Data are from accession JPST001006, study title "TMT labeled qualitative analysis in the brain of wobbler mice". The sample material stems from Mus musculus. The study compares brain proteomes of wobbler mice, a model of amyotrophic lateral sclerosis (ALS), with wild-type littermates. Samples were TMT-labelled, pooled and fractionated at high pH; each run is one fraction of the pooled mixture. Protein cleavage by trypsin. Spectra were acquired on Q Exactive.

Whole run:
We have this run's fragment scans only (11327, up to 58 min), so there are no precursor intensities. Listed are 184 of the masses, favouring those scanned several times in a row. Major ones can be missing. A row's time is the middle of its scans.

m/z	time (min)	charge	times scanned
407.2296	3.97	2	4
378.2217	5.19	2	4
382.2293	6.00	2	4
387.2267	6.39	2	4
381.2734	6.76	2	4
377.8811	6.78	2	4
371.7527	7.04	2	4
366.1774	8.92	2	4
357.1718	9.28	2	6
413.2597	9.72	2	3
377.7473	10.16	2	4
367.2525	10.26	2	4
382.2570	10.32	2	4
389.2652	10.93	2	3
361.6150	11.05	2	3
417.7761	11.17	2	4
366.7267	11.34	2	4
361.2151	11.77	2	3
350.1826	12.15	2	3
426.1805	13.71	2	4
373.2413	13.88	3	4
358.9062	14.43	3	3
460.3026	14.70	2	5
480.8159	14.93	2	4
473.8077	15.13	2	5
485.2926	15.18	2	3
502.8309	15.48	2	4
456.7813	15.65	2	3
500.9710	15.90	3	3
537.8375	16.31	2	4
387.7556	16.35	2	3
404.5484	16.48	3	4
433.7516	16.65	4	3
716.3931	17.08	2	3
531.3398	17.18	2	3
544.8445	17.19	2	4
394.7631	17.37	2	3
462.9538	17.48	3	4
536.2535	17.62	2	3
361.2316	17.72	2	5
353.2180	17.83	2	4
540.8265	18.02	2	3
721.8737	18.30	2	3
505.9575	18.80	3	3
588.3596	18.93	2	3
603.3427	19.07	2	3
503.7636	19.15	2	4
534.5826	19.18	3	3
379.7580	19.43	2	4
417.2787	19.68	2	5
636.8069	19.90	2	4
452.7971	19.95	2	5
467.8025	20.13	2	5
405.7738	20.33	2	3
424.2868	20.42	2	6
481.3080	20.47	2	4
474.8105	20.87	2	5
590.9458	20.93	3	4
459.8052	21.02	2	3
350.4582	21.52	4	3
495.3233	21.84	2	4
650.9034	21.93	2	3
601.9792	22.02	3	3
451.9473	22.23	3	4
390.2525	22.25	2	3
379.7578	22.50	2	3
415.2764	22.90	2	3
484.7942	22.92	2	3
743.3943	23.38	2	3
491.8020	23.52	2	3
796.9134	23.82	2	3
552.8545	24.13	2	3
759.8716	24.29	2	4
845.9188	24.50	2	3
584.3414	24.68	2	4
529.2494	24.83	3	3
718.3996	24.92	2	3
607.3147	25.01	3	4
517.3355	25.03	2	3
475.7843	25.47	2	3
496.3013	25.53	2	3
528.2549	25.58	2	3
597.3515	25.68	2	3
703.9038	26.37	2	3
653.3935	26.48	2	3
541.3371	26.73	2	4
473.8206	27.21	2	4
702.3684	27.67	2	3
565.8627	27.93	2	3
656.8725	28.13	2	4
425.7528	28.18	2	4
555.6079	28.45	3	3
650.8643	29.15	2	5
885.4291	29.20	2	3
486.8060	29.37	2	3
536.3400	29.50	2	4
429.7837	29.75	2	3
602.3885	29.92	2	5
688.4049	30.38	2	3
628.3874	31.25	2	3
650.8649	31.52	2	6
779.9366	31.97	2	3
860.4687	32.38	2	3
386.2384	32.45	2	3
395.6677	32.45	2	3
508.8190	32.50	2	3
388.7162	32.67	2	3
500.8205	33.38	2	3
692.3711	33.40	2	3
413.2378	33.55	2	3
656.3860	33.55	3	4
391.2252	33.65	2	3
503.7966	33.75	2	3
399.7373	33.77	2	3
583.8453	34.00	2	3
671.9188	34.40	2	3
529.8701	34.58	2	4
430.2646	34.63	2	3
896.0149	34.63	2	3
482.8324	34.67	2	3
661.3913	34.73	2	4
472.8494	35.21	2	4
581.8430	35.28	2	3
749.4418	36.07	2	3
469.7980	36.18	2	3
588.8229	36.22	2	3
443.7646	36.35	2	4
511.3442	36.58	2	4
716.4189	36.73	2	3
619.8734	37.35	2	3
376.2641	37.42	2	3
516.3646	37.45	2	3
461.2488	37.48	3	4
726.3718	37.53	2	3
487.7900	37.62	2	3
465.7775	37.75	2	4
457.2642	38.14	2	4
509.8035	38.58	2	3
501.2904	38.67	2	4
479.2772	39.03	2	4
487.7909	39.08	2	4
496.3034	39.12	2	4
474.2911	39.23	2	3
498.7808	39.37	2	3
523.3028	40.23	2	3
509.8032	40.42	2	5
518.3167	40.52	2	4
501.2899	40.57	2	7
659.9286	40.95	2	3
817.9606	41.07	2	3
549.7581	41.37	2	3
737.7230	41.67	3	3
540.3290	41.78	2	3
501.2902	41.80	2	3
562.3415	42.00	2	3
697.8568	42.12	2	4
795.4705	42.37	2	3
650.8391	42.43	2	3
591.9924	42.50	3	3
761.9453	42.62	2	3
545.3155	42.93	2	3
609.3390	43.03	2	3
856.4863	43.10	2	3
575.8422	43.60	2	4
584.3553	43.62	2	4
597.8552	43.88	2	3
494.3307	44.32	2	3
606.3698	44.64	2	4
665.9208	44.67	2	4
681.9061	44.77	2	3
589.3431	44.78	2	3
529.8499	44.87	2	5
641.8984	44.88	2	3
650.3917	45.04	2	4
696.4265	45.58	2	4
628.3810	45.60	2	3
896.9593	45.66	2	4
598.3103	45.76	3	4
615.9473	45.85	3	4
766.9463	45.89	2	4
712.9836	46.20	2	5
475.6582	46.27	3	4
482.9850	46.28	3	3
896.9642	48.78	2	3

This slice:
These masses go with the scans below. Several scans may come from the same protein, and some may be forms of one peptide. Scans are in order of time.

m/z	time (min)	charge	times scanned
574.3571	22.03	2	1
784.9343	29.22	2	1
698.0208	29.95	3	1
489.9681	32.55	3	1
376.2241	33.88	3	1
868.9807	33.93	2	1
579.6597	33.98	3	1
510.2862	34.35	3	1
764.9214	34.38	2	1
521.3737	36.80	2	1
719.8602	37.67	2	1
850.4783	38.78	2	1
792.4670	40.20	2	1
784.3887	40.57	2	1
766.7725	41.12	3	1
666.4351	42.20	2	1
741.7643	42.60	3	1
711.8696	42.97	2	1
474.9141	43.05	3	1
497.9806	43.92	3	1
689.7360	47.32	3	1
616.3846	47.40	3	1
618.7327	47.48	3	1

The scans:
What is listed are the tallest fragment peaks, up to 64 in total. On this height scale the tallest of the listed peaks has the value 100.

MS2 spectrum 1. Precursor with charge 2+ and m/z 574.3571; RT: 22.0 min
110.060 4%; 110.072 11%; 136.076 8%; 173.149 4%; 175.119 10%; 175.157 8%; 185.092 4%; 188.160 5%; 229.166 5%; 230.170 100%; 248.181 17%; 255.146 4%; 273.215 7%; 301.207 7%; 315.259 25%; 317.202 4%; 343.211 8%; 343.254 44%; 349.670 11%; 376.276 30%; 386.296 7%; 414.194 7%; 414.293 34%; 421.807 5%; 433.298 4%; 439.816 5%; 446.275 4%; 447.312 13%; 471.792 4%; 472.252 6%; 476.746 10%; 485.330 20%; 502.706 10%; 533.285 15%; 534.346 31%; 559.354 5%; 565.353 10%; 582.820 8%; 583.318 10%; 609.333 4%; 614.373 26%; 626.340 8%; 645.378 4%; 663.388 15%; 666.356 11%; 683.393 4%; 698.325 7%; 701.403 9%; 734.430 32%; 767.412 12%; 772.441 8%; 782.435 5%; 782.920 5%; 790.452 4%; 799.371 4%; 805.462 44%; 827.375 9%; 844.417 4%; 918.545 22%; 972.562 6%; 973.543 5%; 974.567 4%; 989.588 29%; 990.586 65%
Possible identities: {"(tmt)-LAAESAK(tmt)": "99%"}
Source protein: RNA-binding protein Nova-2 (Nova2, A0A1W2P872)
Annotation: 376.276 y1, 447.312 y2, 534.346 y3, 663.388 y4, 734.430 y5, 805.462 y6, 343.254 b1, 414.293 b2, 485.330 b3, 614.373 b4, 701.403 b5, 772.441 b6, 645.378 y4-H2O, 683.393 b5-H2O, 315.259 a1, 386.296 a2, 565.353 precursor-H2O++, 230.170 cleaved tag

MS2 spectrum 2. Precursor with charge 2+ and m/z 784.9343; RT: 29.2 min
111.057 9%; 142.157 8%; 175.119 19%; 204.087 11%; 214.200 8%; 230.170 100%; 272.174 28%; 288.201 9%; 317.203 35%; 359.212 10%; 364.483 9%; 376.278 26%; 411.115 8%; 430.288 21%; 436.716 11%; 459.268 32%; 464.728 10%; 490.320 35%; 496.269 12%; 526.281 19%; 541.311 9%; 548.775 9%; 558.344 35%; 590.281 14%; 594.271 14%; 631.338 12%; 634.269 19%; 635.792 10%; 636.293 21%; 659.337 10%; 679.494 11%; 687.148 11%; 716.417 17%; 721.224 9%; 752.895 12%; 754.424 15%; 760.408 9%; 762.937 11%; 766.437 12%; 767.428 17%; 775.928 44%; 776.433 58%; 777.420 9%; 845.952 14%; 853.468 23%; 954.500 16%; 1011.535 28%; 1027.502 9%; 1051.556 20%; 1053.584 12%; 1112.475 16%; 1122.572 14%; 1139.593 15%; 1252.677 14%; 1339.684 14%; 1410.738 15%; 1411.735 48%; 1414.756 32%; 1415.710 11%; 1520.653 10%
Possible identities: {"(tmt)-SLQGTSFENK(tmt)": "99%"}
Source protein: Receptor-type tyrosine-protein phosphatase kappa (Ptprk, P35822)
Annotation: 376.278 y1, 490.320 y2, 766.437 y4, 853.468 y5, 1011.535 y7, 1139.593 y8, 1252.677 y9, 317.203 b1, 430.288 b2, 558.344 b3, 716.417 b5, 1122.572 y8-NH3, 775.928 precursor-H2O++, 776.433 precursor-NH3++, 230.170 cleaved tag

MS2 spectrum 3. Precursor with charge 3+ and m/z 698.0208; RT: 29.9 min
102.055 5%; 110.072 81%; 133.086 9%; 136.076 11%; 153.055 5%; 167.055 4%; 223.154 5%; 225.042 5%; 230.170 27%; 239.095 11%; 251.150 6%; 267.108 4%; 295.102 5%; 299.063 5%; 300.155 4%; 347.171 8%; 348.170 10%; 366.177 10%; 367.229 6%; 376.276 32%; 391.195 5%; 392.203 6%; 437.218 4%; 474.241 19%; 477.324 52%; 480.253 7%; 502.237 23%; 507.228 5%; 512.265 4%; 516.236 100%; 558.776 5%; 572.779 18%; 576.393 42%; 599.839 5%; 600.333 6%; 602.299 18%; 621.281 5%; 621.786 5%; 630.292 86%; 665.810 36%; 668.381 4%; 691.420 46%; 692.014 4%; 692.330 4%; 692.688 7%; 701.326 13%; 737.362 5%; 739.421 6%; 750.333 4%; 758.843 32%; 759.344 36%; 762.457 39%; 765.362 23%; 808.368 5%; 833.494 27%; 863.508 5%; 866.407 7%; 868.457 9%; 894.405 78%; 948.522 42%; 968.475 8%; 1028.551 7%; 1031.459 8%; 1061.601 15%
Possible identities: {"(tmt)-EDQYEHLDAADVTK(tmt)": "99%"}
Source protein: Heat shock 70 kDa protein 4 (Hspa4, Q61316)
Annotation: 376.276 y1, 477.324 y2, 576.393 y3, 691.420 y4, 762.457 y5, 833.494 y6, 948.522 y7, 1061.601 y8, 599.839 y9++, 474.241 b2, 602.299 b3, 765.362 b4, 894.405 b5, 1031.459 b6, 516.236 b6++, 572.779 b7++, 630.292 b8++, 665.810 b9++, 701.326 b10++, 758.843 b11++, 507.228 b6-H2O++, 621.281 b8-H2O++, 692.330 b10-H2O++, 750.333 b11-NH3++, 737.362 a4, 866.407 a5, 223.154 HL-CO internal, 251.150 HL internal, 267.108 EH internal, 300.155 LDA internal, 366.177 HLD internal, 437.218 HLDA internal, 102.055 immonium E, 110.072 immonium H, 136.076 immonium Y, 230.170 cleaved tag, 621.786 b8-H2O++ M+1, 759.344 b11++ M+1

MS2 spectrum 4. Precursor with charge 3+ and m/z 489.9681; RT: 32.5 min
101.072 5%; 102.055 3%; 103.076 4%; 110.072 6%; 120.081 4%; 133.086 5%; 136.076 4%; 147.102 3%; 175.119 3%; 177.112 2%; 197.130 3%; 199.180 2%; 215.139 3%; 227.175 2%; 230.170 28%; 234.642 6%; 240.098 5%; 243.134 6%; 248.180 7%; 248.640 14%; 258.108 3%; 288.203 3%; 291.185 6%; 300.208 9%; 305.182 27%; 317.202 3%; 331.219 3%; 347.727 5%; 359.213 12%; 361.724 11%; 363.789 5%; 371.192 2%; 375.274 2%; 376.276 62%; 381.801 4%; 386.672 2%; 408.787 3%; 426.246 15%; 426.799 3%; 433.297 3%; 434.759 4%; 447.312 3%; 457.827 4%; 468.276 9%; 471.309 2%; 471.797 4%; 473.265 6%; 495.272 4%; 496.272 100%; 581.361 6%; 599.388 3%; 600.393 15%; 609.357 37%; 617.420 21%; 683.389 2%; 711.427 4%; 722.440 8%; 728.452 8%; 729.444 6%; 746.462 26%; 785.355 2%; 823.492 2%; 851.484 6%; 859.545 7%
Possible identities: {"(tmt)-EHILEQLK(tmt)": "99%"}
Source protein: Intermembrane lipid transfer protein VPS13C (Vps13c, Q8BX70)
Annotation: 376.276 y1, 617.420 y3, 746.462 y4, 859.545 y5, 359.213 b1, 496.272 b2, 248.640 b2++, 609.357 b3, 305.182 b3++, 722.440 b4, 361.724 b4++, 851.484 b5, 426.246 b5++, 600.393 y3-NH3, 728.452 y4-H2O, 331.219 a1, 468.276 a2, 581.361 a3, 823.492 a5, 199.180 IL-CO internal, 215.139 LE-CO internal, 227.175 IL internal, 240.098 EQ-H2O internal, 243.134 LE internal, 258.108 EQ internal, 371.192 LEQ internal, 101.072 immonium Q, 102.055 immonium E, 110.072 immonium H, 230.170 cleaved tag

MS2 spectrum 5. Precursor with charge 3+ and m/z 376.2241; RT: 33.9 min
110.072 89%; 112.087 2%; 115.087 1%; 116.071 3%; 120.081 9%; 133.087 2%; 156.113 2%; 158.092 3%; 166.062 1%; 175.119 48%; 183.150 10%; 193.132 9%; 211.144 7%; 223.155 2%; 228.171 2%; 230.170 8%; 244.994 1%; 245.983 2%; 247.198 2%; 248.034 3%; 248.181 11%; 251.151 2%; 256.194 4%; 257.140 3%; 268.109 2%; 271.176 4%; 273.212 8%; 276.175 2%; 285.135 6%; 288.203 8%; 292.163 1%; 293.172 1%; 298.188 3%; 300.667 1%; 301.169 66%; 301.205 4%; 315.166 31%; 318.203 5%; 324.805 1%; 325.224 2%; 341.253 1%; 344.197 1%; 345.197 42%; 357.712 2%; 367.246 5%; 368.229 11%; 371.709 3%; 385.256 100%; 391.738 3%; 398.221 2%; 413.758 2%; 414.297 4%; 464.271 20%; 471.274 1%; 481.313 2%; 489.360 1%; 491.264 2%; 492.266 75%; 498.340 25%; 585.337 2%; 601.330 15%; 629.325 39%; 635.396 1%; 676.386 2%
Possible identities: {"(tmt)-DFHLPLR": "99%"}
Source protein: Carboxypeptidase M (Cpm, Q80V42)
Annotation: 175.119 y1, 288.203 y2, 385.256 y3, 193.132 y3++, 498.340 y4, 635.396 y5, 318.203 y5++, 391.738 y6++, 345.197 b1, 492.266 b2, 629.325 b3, 315.166 b3++, 371.709 b4++, 158.092 y1-NH3, 271.176 y2-NH3, 367.246 y3-H2O, 368.229 y3-NH3, 481.313 y4-NH3, 464.271 a2, 601.330 a3, 183.150 LP-CO internal, 211.144 LP internal, 223.155 HL-CO internal, 251.151 HL internal, 257.140 FH-CO internal, 285.135 FH internal, 398.221 FHL internal, 110.072 immonium H, 112.087 immonium R-NH3, 120.081 immonium F, 230.170 cleaved tag

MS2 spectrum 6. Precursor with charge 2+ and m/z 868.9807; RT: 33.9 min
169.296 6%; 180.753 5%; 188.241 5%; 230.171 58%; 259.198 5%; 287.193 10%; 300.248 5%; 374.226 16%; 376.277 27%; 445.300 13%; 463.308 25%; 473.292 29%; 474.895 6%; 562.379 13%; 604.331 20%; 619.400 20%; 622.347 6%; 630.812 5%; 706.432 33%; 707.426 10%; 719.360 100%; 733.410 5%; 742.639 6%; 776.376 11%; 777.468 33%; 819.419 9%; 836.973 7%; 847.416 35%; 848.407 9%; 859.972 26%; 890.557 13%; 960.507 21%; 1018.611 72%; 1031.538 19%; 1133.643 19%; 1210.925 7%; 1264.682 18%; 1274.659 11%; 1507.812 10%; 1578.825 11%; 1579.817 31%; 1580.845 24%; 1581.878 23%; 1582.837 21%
Possible identities: {"(tmt)-GSVMDGAIASGVSK(tmt)": "99%"}
Source protein: WD repeat-containing protein 20 (Wdr20, Q3UWE6)
Annotation: 376.277 y1, 463.308 y2, 562.379 y3, 619.400 y4, 706.432 y5, 777.468 y6, 890.557 y7, 1018.611 y9, 1133.643 y10, 1264.682 y11, 287.193 b1, 374.226 b2, 473.292 b3, 604.331 b4, 719.360 b5, 776.376 b6, 847.416 b7, 960.507 b8, 1031.538 b9, 1274.659 b12, 259.198 a1, 445.300 a3, 859.972 precursor-H2O++, 230.171 cleaved tag

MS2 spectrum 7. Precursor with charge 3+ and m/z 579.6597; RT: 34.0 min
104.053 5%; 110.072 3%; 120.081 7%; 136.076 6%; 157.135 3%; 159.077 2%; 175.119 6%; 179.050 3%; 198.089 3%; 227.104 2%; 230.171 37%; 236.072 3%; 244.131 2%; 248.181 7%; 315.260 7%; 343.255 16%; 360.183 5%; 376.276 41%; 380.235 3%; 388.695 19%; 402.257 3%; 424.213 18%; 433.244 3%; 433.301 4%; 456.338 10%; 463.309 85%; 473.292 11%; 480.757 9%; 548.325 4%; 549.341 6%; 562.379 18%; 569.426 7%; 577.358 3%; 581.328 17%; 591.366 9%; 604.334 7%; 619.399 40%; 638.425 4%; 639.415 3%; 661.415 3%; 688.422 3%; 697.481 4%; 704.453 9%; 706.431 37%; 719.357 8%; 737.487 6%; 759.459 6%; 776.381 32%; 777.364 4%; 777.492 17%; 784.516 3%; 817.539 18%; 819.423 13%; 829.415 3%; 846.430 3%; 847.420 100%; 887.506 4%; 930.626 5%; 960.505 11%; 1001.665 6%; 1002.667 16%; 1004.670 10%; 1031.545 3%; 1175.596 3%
The same neutral mass as scan 6, at another charge and at about the same time. Shared peaks include that scan's b7, b8, b9, y1, y2, y3, y4 and y5.
Possible identities: {"(tmt)-GSVMDGAIASGVSK(tmt)": "99%"}
Source protein: WD repeat-containing protein 20 (Wdr20, Q3UWE6)
Annotation: 376.276 y1, 463.309 y2, 562.379 y3, 619.399 y4, 706.431 y5, 473.292 b3, 604.334 b4, 719.357 b5, 776.381 b6, 847.420 b7, 960.505 b8, 1031.545 b9, 1175.596 b11, 688.422 y5-H2O, 759.459 y6-H2O, 380.235 y6-H2O++, 829.415 b7-H2O, 819.423 a7, 159.077 AS internal, 244.131 SGV internal, 104.053 immonium M, 230.171 cleaved tag

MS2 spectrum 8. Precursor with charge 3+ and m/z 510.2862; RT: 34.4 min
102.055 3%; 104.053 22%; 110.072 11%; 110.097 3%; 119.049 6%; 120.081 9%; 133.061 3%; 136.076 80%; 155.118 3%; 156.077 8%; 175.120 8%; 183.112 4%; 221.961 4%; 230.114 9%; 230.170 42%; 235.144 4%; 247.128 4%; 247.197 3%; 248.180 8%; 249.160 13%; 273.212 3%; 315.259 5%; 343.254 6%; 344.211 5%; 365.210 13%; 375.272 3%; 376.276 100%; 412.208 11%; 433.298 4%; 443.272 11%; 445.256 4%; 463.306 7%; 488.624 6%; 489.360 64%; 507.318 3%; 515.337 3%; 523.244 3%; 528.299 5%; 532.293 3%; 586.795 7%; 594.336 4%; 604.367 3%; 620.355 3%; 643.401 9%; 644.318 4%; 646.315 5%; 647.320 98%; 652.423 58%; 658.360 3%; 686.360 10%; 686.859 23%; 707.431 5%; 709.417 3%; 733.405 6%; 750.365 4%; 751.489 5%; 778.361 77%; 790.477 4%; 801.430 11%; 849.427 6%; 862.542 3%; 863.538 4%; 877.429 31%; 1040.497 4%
Possible identities: {"(tmt)-NTSDMVYLK(tmt)": "99%"}
Source protein: Disks large homolog 3 (Dlg3, P70175)
Annotation: 376.276 y1, 489.360 y2, 652.423 y3, 751.489 y4, 344.211 b1, 445.256 b2, 532.293 b3, 647.320 b4, 778.361 b5, 877.429 b6, 1040.497 b7, 750.365 a5, 104.053 immonium M, 136.076 immonium Y, 230.170 cleaved tag

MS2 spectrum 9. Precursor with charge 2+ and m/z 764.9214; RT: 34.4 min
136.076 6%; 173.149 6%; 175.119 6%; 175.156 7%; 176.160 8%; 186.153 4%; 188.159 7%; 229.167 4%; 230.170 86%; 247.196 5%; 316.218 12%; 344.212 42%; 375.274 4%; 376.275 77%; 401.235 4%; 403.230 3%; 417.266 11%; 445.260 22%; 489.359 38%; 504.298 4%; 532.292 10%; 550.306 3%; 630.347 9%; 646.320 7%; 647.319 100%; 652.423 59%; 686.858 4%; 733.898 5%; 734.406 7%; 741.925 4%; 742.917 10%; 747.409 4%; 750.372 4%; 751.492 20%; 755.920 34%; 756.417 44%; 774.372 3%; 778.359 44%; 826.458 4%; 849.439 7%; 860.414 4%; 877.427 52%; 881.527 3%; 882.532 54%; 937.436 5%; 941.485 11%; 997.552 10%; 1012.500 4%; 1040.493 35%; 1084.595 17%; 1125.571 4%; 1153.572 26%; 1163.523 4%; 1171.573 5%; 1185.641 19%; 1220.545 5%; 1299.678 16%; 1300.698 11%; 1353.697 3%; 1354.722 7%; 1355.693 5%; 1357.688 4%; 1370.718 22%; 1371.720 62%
Same neutral mass as scan 8, at another charge and at about the same time. Recurring here: that scan's b4, b5, b6, b7, y1, y2, y3 and y4.
Possible identities: {"(tmt)-NTSDMVYLK(tmt)": "99%"}
Source protein: Disks large homolog 3 (Dlg3, P70175)
Annotation: 376.275 y1, 489.359 y2, 652.423 y3, 751.492 y4, 882.532 y5, 997.552 y6, 1084.595 y7, 1185.641 y8, 344.212 b1, 445.260 b2, 532.292 b3, 647.319 b4, 778.359 b5, 877.427 b6, 1040.493 b7, 1153.572 b8, 316.218 a1, 417.266 a2, 504.298 a3, 849.439 a6, 1012.500 a7, 755.920 precursor-H2O++, 756.417 precursor-NH3++, 136.076 immonium Y, 230.170 cleaved tag

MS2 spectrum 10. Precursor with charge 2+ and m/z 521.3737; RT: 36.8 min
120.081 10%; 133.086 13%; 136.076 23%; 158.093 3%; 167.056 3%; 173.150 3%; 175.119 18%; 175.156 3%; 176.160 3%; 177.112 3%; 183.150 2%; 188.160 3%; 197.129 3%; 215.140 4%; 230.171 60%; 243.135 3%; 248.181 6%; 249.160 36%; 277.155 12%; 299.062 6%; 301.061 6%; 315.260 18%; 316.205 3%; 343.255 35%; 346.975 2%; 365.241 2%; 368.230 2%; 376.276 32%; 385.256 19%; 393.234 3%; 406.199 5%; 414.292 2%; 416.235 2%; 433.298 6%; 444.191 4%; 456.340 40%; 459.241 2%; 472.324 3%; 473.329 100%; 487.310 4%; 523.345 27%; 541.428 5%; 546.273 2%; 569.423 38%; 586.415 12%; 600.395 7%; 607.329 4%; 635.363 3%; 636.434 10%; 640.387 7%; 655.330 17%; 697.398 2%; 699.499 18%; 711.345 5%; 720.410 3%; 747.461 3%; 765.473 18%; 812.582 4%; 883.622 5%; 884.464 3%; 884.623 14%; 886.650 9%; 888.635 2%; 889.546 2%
Possible identities: unidentified

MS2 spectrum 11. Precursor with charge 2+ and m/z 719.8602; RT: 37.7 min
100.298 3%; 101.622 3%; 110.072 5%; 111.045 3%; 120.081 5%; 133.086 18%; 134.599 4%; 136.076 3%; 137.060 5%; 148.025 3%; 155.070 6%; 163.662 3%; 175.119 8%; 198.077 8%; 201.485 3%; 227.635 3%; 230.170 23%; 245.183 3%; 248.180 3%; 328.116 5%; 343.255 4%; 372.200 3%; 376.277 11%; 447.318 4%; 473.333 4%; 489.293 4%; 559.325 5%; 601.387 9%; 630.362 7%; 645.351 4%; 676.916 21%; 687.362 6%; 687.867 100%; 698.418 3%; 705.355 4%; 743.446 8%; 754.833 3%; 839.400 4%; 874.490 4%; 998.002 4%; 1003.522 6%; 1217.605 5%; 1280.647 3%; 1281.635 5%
Possible identities: {"(tmt)-SIEALMEM(ox)NR": "90%"}
Source protein: Disks large homolog 3 (Dlg3, P70175)
Annotation: 175.119 y1, 559.325 b3, 630.362 b4, 743.446 b5, 874.490 b6, 1003.522 b7, 230.170 cleaved tag

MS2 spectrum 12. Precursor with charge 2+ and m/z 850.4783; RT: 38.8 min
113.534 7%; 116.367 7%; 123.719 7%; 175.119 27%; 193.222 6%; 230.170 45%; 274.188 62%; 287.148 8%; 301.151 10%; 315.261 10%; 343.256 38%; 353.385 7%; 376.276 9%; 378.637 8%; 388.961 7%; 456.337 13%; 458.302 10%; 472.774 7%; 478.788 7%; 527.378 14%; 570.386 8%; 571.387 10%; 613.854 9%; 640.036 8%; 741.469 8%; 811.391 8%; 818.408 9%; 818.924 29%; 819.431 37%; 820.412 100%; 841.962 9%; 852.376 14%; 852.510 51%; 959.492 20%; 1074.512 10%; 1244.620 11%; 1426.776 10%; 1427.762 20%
Possible identities: {"(tmt)-LLAVN(deam)NTNLQDVR": "99%"}
Source protein: Disks large homolog 3 (Dlg3, P70175)
Annotation: 175.119 y1, 274.188 y2, 959.492 y8, 1074.512 y9, 1244.620 y11, 343.256 b1, 456.337 b2, 527.378 b3, 741.469 b5, 1426.776 b11, 315.261 a1, 841.962 precursor-NH3++, 230.170 cleaved tag

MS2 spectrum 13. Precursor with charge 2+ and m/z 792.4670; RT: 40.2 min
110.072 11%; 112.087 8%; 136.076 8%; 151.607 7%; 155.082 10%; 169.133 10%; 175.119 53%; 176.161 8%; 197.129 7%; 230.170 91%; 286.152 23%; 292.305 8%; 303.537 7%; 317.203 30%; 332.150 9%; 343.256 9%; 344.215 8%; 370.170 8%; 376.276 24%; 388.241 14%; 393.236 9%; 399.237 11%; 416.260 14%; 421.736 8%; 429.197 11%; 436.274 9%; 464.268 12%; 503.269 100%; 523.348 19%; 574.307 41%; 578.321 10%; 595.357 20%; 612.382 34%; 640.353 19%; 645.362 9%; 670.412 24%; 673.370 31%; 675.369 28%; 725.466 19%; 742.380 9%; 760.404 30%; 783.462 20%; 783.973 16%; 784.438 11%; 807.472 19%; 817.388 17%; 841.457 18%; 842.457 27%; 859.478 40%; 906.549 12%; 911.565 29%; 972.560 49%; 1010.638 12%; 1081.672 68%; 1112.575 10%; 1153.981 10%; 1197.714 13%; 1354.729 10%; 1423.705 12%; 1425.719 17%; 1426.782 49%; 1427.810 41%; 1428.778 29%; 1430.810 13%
Possible identities: {"(tmt)-SADAVSVIPVLQR": "99%"}
Source protein: ADP-sugar pyrophosphatase (Nudt5, Q9JKX6)
Annotation: 175.119 y1, 416.260 y3, 612.382 y5, 725.466 y6, 911.565 y8, 1010.638 y9, 1081.672 y10, 317.203 b1, 388.241 b2, 503.269 b3, 574.307 b4, 673.370 b5, 760.404 b6, 859.478 b7, 972.560 b8, 286.152 y2-NH3, 399.237 y3-NH3, 595.357 y5-NH3, 742.380 b6-H2O, 841.457 b7-H2O, 783.462 precursor-H2O++, 169.133 PV-CO internal, 197.129 PV internal, 112.087 immonium R-NH3, 230.170 cleaved tag

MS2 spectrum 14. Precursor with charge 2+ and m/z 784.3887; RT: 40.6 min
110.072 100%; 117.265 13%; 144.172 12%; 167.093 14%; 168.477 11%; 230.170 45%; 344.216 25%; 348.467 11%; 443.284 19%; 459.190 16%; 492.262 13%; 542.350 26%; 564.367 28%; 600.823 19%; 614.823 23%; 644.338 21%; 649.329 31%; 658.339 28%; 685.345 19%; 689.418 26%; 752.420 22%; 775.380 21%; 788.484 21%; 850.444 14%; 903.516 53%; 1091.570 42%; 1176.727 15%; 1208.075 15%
Possible identities: {"(tmt)-NVVFVDMGHSAY": "99%"}
Source protein: Heat shock 70 kDa protein 4 (Hspa4, Q61316)
Annotation: 344.216 b1, 443.284 b2, 542.350 b3, 689.418 b4, 788.484 b5, 903.516 b6, 1091.570 b8, 614.823 b9++, 658.339 b10++, 459.190 y4-H2O, 649.329 b10-H2O++, 685.345 b11-NH3++, 775.380 precursor-H2O++, 110.072 immonium H, 230.170 cleaved tag

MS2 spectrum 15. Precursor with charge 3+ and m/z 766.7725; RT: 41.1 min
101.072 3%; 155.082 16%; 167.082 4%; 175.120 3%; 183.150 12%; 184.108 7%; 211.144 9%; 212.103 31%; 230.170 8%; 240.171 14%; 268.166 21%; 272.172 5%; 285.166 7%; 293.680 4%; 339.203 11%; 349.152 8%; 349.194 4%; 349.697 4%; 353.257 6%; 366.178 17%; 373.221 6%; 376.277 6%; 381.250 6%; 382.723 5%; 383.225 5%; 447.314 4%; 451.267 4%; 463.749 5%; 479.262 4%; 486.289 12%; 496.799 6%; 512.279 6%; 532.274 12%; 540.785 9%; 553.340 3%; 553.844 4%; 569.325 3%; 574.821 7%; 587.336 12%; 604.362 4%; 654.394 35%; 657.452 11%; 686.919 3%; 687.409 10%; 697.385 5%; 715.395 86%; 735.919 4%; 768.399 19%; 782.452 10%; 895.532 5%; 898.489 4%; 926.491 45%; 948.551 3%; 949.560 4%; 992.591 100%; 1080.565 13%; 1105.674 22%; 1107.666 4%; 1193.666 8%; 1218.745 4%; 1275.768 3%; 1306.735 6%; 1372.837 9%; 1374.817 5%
Possible identities: {"(tmt)-AGQTQPNPGILPIQPALTPR": "99%"}
Source protein: AP2-associated protein kinase 1 (Aak1, Q3UHJ0)
Annotation: 175.120 y1, 272.172 y2, 373.221 y3, 654.394 y6, 782.452 y7, 895.532 y8, 992.591 y9, 496.799 y9++, 1105.674 y10, 553.340 y10++, 1372.837 y13, 686.919 y13++, 486.289 b3, 587.336 b4, 715.395 b5, 926.491 b7, 1080.565 b9, 1306.735 b11, 382.723 y7-H2O++, 569.325 b4-H2O, 697.385 b5-H2O, 155.082 PG internal, 183.150 LP-CO internal, 184.108 PN-CO internal, 211.144 LP internal, 212.103 PN internal, 268.166 PGI internal, 339.203 PIQ internal, 366.178 PNPG internal, 381.250 PGIL internal, 479.262 PNPGI internal, 101.072 immonium Q, 230.170 cleaved tag, 553.844 y10++ M+1

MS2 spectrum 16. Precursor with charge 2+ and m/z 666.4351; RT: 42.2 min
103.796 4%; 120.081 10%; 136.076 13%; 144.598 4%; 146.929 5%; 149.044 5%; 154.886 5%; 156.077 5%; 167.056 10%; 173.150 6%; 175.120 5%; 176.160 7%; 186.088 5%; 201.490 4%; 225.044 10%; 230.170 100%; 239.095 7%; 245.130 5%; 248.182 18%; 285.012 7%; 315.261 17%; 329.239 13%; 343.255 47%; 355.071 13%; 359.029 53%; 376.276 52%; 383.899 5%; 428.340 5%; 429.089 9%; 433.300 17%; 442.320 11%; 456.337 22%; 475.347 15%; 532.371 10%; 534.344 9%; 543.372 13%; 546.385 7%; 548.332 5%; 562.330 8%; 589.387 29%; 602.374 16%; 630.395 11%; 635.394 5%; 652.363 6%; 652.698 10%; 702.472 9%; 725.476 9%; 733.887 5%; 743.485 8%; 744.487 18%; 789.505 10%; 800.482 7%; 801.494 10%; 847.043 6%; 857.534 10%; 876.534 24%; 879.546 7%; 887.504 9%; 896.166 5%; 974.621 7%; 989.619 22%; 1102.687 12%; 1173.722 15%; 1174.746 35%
Possible identities: {"(tmt)-LLSSLGGVK(tmt)": "99%"}
Source protein: Stalled ribosome sensor GCN1 (Gcn1, E9PVA8)
Annotation: 376.276 y1, 475.347 y2, 532.371 y3, 589.387 y4, 702.472 y5, 789.505 y6, 876.534 y7, 989.619 y8, 343.255 b1, 456.337 b2, 543.372 b3, 630.395 b4, 743.485 b5, 857.534 b7, 725.476 b5-H2O, 315.261 a1, 428.340 a2, 230.170 cleaved tag

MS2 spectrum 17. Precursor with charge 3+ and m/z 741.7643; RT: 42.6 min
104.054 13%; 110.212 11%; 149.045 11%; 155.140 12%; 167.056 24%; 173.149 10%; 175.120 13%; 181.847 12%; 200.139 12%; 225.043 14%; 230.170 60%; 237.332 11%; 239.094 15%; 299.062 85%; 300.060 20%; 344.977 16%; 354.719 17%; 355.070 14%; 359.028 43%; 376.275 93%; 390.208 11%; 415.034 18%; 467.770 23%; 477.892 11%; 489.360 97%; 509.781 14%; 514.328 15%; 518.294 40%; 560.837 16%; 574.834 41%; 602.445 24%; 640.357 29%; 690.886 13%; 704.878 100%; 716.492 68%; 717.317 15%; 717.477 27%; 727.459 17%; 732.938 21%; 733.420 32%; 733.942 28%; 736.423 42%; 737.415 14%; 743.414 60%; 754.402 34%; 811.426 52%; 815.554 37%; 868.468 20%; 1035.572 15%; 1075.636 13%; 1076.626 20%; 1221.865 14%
Possible identities: {"(tmt)-RQPPPETIMEVNLLK(tmt)": "99%"}
Source protein: Disks large homolog 3 (Dlg3, P70175)
Annotation: 376.275 y1, 489.360 y2, 602.445 y3, 716.492 y4, 815.554 y5, 1075.636 y7, 514.328 b2, 354.719 b4++, 467.770 b6++, 1035.572 b7, 518.294 b7++, 574.834 b8++, 640.357 b9++, 704.878 b10++, 754.402 b11++, 811.426 b12++, 509.781 b7-NH3++, 104.054 immonium M, 230.170 cleaved tag

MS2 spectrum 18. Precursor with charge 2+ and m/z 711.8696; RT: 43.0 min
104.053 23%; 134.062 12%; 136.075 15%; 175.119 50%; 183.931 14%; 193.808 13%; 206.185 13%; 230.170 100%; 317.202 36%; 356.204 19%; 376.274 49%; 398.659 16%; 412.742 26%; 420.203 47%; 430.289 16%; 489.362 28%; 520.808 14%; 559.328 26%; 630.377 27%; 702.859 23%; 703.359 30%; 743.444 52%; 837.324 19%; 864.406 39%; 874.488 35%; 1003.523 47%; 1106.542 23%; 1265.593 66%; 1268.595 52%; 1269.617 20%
Relative to scan 11, the neutral mass is about 15.98 Da lighter. Recurring here: that scan's b3, b5, b6, b7 and y1.
Possible identities: {"(tmt)-SIEALMEMNR": "99%"}
Source protein: Disks large homolog 3 (Dlg3, P70175)
Annotation: 175.119 y1, 420.203 y3, 864.406 y7, 1106.542 y9, 317.202 b1, 430.289 b2, 559.328 b3, 743.444 b5, 874.488 b6, 1003.523 b7, 702.859 precursor-H2O++, 703.359 precursor-NH3++, 104.053 immonium M, 230.170 cleaved tag

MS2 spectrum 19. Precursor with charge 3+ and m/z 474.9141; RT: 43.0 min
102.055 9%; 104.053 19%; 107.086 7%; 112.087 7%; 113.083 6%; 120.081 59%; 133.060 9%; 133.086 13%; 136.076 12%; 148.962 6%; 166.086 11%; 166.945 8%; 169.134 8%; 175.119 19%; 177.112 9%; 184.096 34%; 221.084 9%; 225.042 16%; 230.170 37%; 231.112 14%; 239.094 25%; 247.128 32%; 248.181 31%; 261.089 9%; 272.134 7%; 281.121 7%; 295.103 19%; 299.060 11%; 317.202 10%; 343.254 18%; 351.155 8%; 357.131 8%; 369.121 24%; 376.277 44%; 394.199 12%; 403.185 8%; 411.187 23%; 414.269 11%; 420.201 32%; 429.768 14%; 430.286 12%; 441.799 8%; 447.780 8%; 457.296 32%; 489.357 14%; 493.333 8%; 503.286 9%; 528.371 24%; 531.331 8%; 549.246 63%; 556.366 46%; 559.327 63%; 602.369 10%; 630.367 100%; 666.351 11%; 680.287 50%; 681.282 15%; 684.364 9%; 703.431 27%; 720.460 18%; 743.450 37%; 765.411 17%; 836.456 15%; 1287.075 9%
The same neutral mass as scan 18, at another charge and at about the same time. The peaks in common include that scan's b1, b2, b3, b5, y1 and y3.
Possible identities: {"(tmt)-SIEALMEMNR": "99%"}
Source protein: Disks large homolog 3 (Dlg3, P70175)
Annotation: 175.119 y1, 420.201 y3, 549.246 y4, 680.287 y5, 317.202 b1, 430.286 b2, 559.327 b3, 630.367 b4, 743.450 b5, 272.134 y2-NH3, 531.331 a3, 602.369 a4, 102.055 immonium E, 104.053 immonium M, 112.087 immonium R-NH3, 230.170 cleaved tag

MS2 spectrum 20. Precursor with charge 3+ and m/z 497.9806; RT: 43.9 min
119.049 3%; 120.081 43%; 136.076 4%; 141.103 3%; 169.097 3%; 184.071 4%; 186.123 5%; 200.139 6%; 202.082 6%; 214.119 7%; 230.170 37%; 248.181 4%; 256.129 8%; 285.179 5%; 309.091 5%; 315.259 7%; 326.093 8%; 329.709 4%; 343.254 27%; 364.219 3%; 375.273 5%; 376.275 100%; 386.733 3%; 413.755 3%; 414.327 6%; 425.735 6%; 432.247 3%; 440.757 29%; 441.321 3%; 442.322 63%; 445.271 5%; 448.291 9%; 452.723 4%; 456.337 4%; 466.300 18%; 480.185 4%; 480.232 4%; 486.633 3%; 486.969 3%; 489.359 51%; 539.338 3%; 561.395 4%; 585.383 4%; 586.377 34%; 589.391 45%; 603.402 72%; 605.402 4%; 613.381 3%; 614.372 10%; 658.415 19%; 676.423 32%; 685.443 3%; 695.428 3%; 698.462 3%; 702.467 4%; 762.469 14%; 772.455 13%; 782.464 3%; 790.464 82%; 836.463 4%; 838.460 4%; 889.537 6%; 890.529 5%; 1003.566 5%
Possible identities: {"(tmt)-LVFSNVNLK(tmt)": "99%"}
Source protein: DNA damage-binding protein 1 (Ddb1, Q3U1J4)
Annotation: 376.275 y1, 489.359 y2, 603.402 y3, 702.467 y4, 343.254 b1, 442.322 b2, 589.391 b3, 676.423 b4, 790.464 b5, 889.537 b6, 586.377 y3-NH3, 685.443 y4-NH3, 658.415 b4-H2O, 772.455 b5-H2O, 315.259 a1, 414.327 a2, 561.395 a3, 762.469 a5, 184.071 SN-H2O internal, 186.123 NV-CO internal, 202.082 SN internal, 214.119 NV internal, 120.081 immonium F, 230.170 cleaved tag

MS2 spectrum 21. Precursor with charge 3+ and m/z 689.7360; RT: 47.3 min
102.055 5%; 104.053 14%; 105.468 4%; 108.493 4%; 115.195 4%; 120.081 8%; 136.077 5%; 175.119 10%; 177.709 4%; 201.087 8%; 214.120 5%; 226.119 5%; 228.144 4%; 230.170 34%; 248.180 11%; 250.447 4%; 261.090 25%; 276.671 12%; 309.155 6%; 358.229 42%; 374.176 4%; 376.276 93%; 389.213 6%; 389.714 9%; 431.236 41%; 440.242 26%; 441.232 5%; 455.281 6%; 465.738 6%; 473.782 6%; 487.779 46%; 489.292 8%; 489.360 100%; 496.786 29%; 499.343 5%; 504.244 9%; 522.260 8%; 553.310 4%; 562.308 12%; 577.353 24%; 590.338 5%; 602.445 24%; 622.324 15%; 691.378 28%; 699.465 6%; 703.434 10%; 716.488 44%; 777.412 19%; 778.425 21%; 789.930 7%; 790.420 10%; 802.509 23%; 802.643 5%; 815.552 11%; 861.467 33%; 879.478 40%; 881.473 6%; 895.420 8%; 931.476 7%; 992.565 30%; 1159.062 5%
Compared with scan 17, this peptide measures about 156.08 Da lighter. The peaks in common include scan 17's y1, y2, y3, y4 and y5. Moved by the same mass: that scan's b7 to 879.478 (b6 here).
Possible identities: {"(tmt)-QPPPETIMEVNLLK(tmt)": "99%"}
Source protein: Disks large homolog 3 (Dlg3, P70175)
Annotation: 376.276 y1, 489.360 y2, 602.445 y3, 716.488 y4, 815.552 y5, 358.229 b1, 455.281 b2, 778.425 b5, 879.478 b6, 992.565 b7, 699.465 y4-NH3, 861.467 b6-H2O, 214.120 VN internal, 261.090 ME internal, 374.176 IME internal, 441.232 PETI internal, 522.260 PPPET internal, 102.055 immonium E, 104.053 immonium M, 230.170 cleaved tag

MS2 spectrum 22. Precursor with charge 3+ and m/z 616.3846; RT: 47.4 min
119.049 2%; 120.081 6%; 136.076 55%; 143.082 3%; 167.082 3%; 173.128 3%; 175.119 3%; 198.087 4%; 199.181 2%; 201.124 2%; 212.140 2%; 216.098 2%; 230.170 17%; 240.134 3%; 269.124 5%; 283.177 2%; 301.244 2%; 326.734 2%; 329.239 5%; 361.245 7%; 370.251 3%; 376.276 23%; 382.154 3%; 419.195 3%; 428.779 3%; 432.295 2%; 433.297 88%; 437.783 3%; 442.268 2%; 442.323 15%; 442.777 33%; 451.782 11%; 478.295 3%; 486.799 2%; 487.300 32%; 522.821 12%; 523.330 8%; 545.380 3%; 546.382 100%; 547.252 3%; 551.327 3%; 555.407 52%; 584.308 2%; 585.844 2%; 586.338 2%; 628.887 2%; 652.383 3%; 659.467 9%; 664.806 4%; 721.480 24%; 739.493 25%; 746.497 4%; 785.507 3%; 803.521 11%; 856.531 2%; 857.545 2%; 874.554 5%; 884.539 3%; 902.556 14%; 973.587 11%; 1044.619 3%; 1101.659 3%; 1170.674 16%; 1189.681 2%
Possible identities: {"(tmt)-VLIPSYAAGSIIGK(tmt)": "99%"}
Source protein: RNA-binding protein Nova-2 (Nova2, A0A1W2P872) (or a close relative)
Annotation: 376.276 y1, 433.297 y2, 546.382 y3, 659.467 y4, 746.497 y5, 803.521 y6, 874.554 y7, 437.783 y7++, 329.239 b1, 442.323 b2, 555.407 b3, 739.493 b5, 902.556 b6, 973.587 b7, 1101.659 b9, 785.507 y6-H2O, 428.779 y7-H2O++, 721.480 b5-H2O, 884.539 b6-H2O, 1170.674 b10-H2O, 301.244 a1, 143.082 AA internal, 173.128 SI-CO internal, 198.087 AGS-H2O internal, 201.124 SI internal, 216.098 AGS internal, 419.195 PSYA internal, 547.252 PSYAAG internal, 136.076 immonium Y, 230.170 cleaved tag

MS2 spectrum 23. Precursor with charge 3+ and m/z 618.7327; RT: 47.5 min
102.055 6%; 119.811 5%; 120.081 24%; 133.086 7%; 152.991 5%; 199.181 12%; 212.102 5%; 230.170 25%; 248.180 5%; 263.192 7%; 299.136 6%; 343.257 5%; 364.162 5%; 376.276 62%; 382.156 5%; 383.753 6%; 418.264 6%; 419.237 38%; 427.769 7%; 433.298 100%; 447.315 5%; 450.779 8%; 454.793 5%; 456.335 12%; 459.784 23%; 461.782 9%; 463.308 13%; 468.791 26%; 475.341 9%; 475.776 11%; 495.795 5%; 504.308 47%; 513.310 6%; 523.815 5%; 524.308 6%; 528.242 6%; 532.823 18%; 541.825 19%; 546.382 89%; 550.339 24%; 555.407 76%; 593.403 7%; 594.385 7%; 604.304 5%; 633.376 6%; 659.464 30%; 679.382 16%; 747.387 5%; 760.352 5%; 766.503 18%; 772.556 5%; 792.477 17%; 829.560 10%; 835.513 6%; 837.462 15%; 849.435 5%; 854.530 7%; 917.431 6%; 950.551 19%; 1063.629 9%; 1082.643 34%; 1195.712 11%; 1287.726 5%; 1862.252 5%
Possible identities: {"(tmt)-LIVPNSTAGLIIGK(tmt)": "55%", "(tmt)-IIVPNSTAGLIIGK(tmt)": "45%"}
I/L variants: identical fragment masses.
Source protein: RNA-binding protein Nova-2 (Nova2, A0A1W2P872) (or a close relative)
Annotation (best match): 376.276 y1, 433.298 y2, 546.382 y3, 659.464 y4, 772.556 y5, 829.560 y6, 343.257 b1, 456.335 b2, 555.407 b3, 766.503 b5, 1082.643 b9, 1195.712 b10, 835.513 b6-H2O, 212.102 PN internal, 299.136 PNS internal, 528.242 PNSTAG internal, 230.170 cleaved tag

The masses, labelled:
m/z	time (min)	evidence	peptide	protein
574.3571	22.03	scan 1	(tmt)-LAAESAK(tmt)	Nova2
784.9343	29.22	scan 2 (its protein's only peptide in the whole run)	(tmt)-SLQGTSFENK(tmt)	Ptprk (rests on one peptide)
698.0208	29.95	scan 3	(tmt)-EDQYEHLDAADVTK(tmt)	Hspa4
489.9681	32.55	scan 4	(tmt)-EHILEQLK(tmt)	Vps13c
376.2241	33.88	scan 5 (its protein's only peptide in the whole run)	(tmt)-DFHLPLR	Cpm (rests on one peptide)
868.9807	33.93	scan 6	(tmt)-GSVMDGAIASGVSK(tmt)	Wdr20
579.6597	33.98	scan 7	(tmt)-GSVMDGAIASGVSK(tmt)	Wdr20
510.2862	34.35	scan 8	(tmt)-NTSDMVYLK(tmt)	Dlg3
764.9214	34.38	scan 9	(tmt)-NTSDMVYLK(tmt)	Dlg3
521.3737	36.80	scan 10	not assigned	-
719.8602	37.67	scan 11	(tmt)-SIEALMEM(ox)NR	Dlg3
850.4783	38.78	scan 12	(tmt)-LLAVN(deam)NTNLQDVR	Dlg3
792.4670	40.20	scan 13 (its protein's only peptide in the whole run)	(tmt)-SADAVSVIPVLQR	Nudt5 (rests on one peptide)
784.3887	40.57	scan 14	(tmt)-NVVFVDMGHSAY	Hspa4
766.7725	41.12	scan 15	(tmt)-AGQTQPNPGILPIQPALTPR	Aak1
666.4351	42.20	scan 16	(tmt)-LLSSLGGVK(tmt)	Gcn1
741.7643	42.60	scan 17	(tmt)-RQPPPETIMEVNLLK(tmt)	Dlg3
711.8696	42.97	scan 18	(tmt)-SIEALMEMNR	Dlg3
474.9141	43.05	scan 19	(tmt)-SIEALMEMNR	Dlg3
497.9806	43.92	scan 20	(tmt)-LVFSNVNLK(tmt)	Ddb1
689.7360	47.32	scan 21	(tmt)-QPPPETIMEVNLLK(tmt)	Dlg3
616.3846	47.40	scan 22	(tmt)-VLIPSYAAGSIIGK(tmt)	Nova2 (or a close relative)
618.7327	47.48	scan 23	(tmt)-LIVPNSTAGLIIGK(tmt) (I or L uncertain)	Nova2 (or a close relative)

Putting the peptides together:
- Scans 1, 22 and 23: 3 peptides of RNA-binding protein Nova-2 (Nova2, A0A1W2P872). These scans cover residues 37-50, 135-148 and 400-406 of its 492 residues. 2 of the peptides could also come from a close relative.
- Scans 3 and 14: 2 peptides of Heat shock 70 kDa protein 4 (Hspa4, Q61316). These scans cover residues 197-208 and 721-734 of its 841 residues.
- Scans 8, 9, 11, 12, 17, 18, 19 and 21: 5 peptides of Disks large homolog 3 (Dlg3, P70175). These scans cover residues 235-249, 296-308, 318-326 and 779-788 of its 849 residues.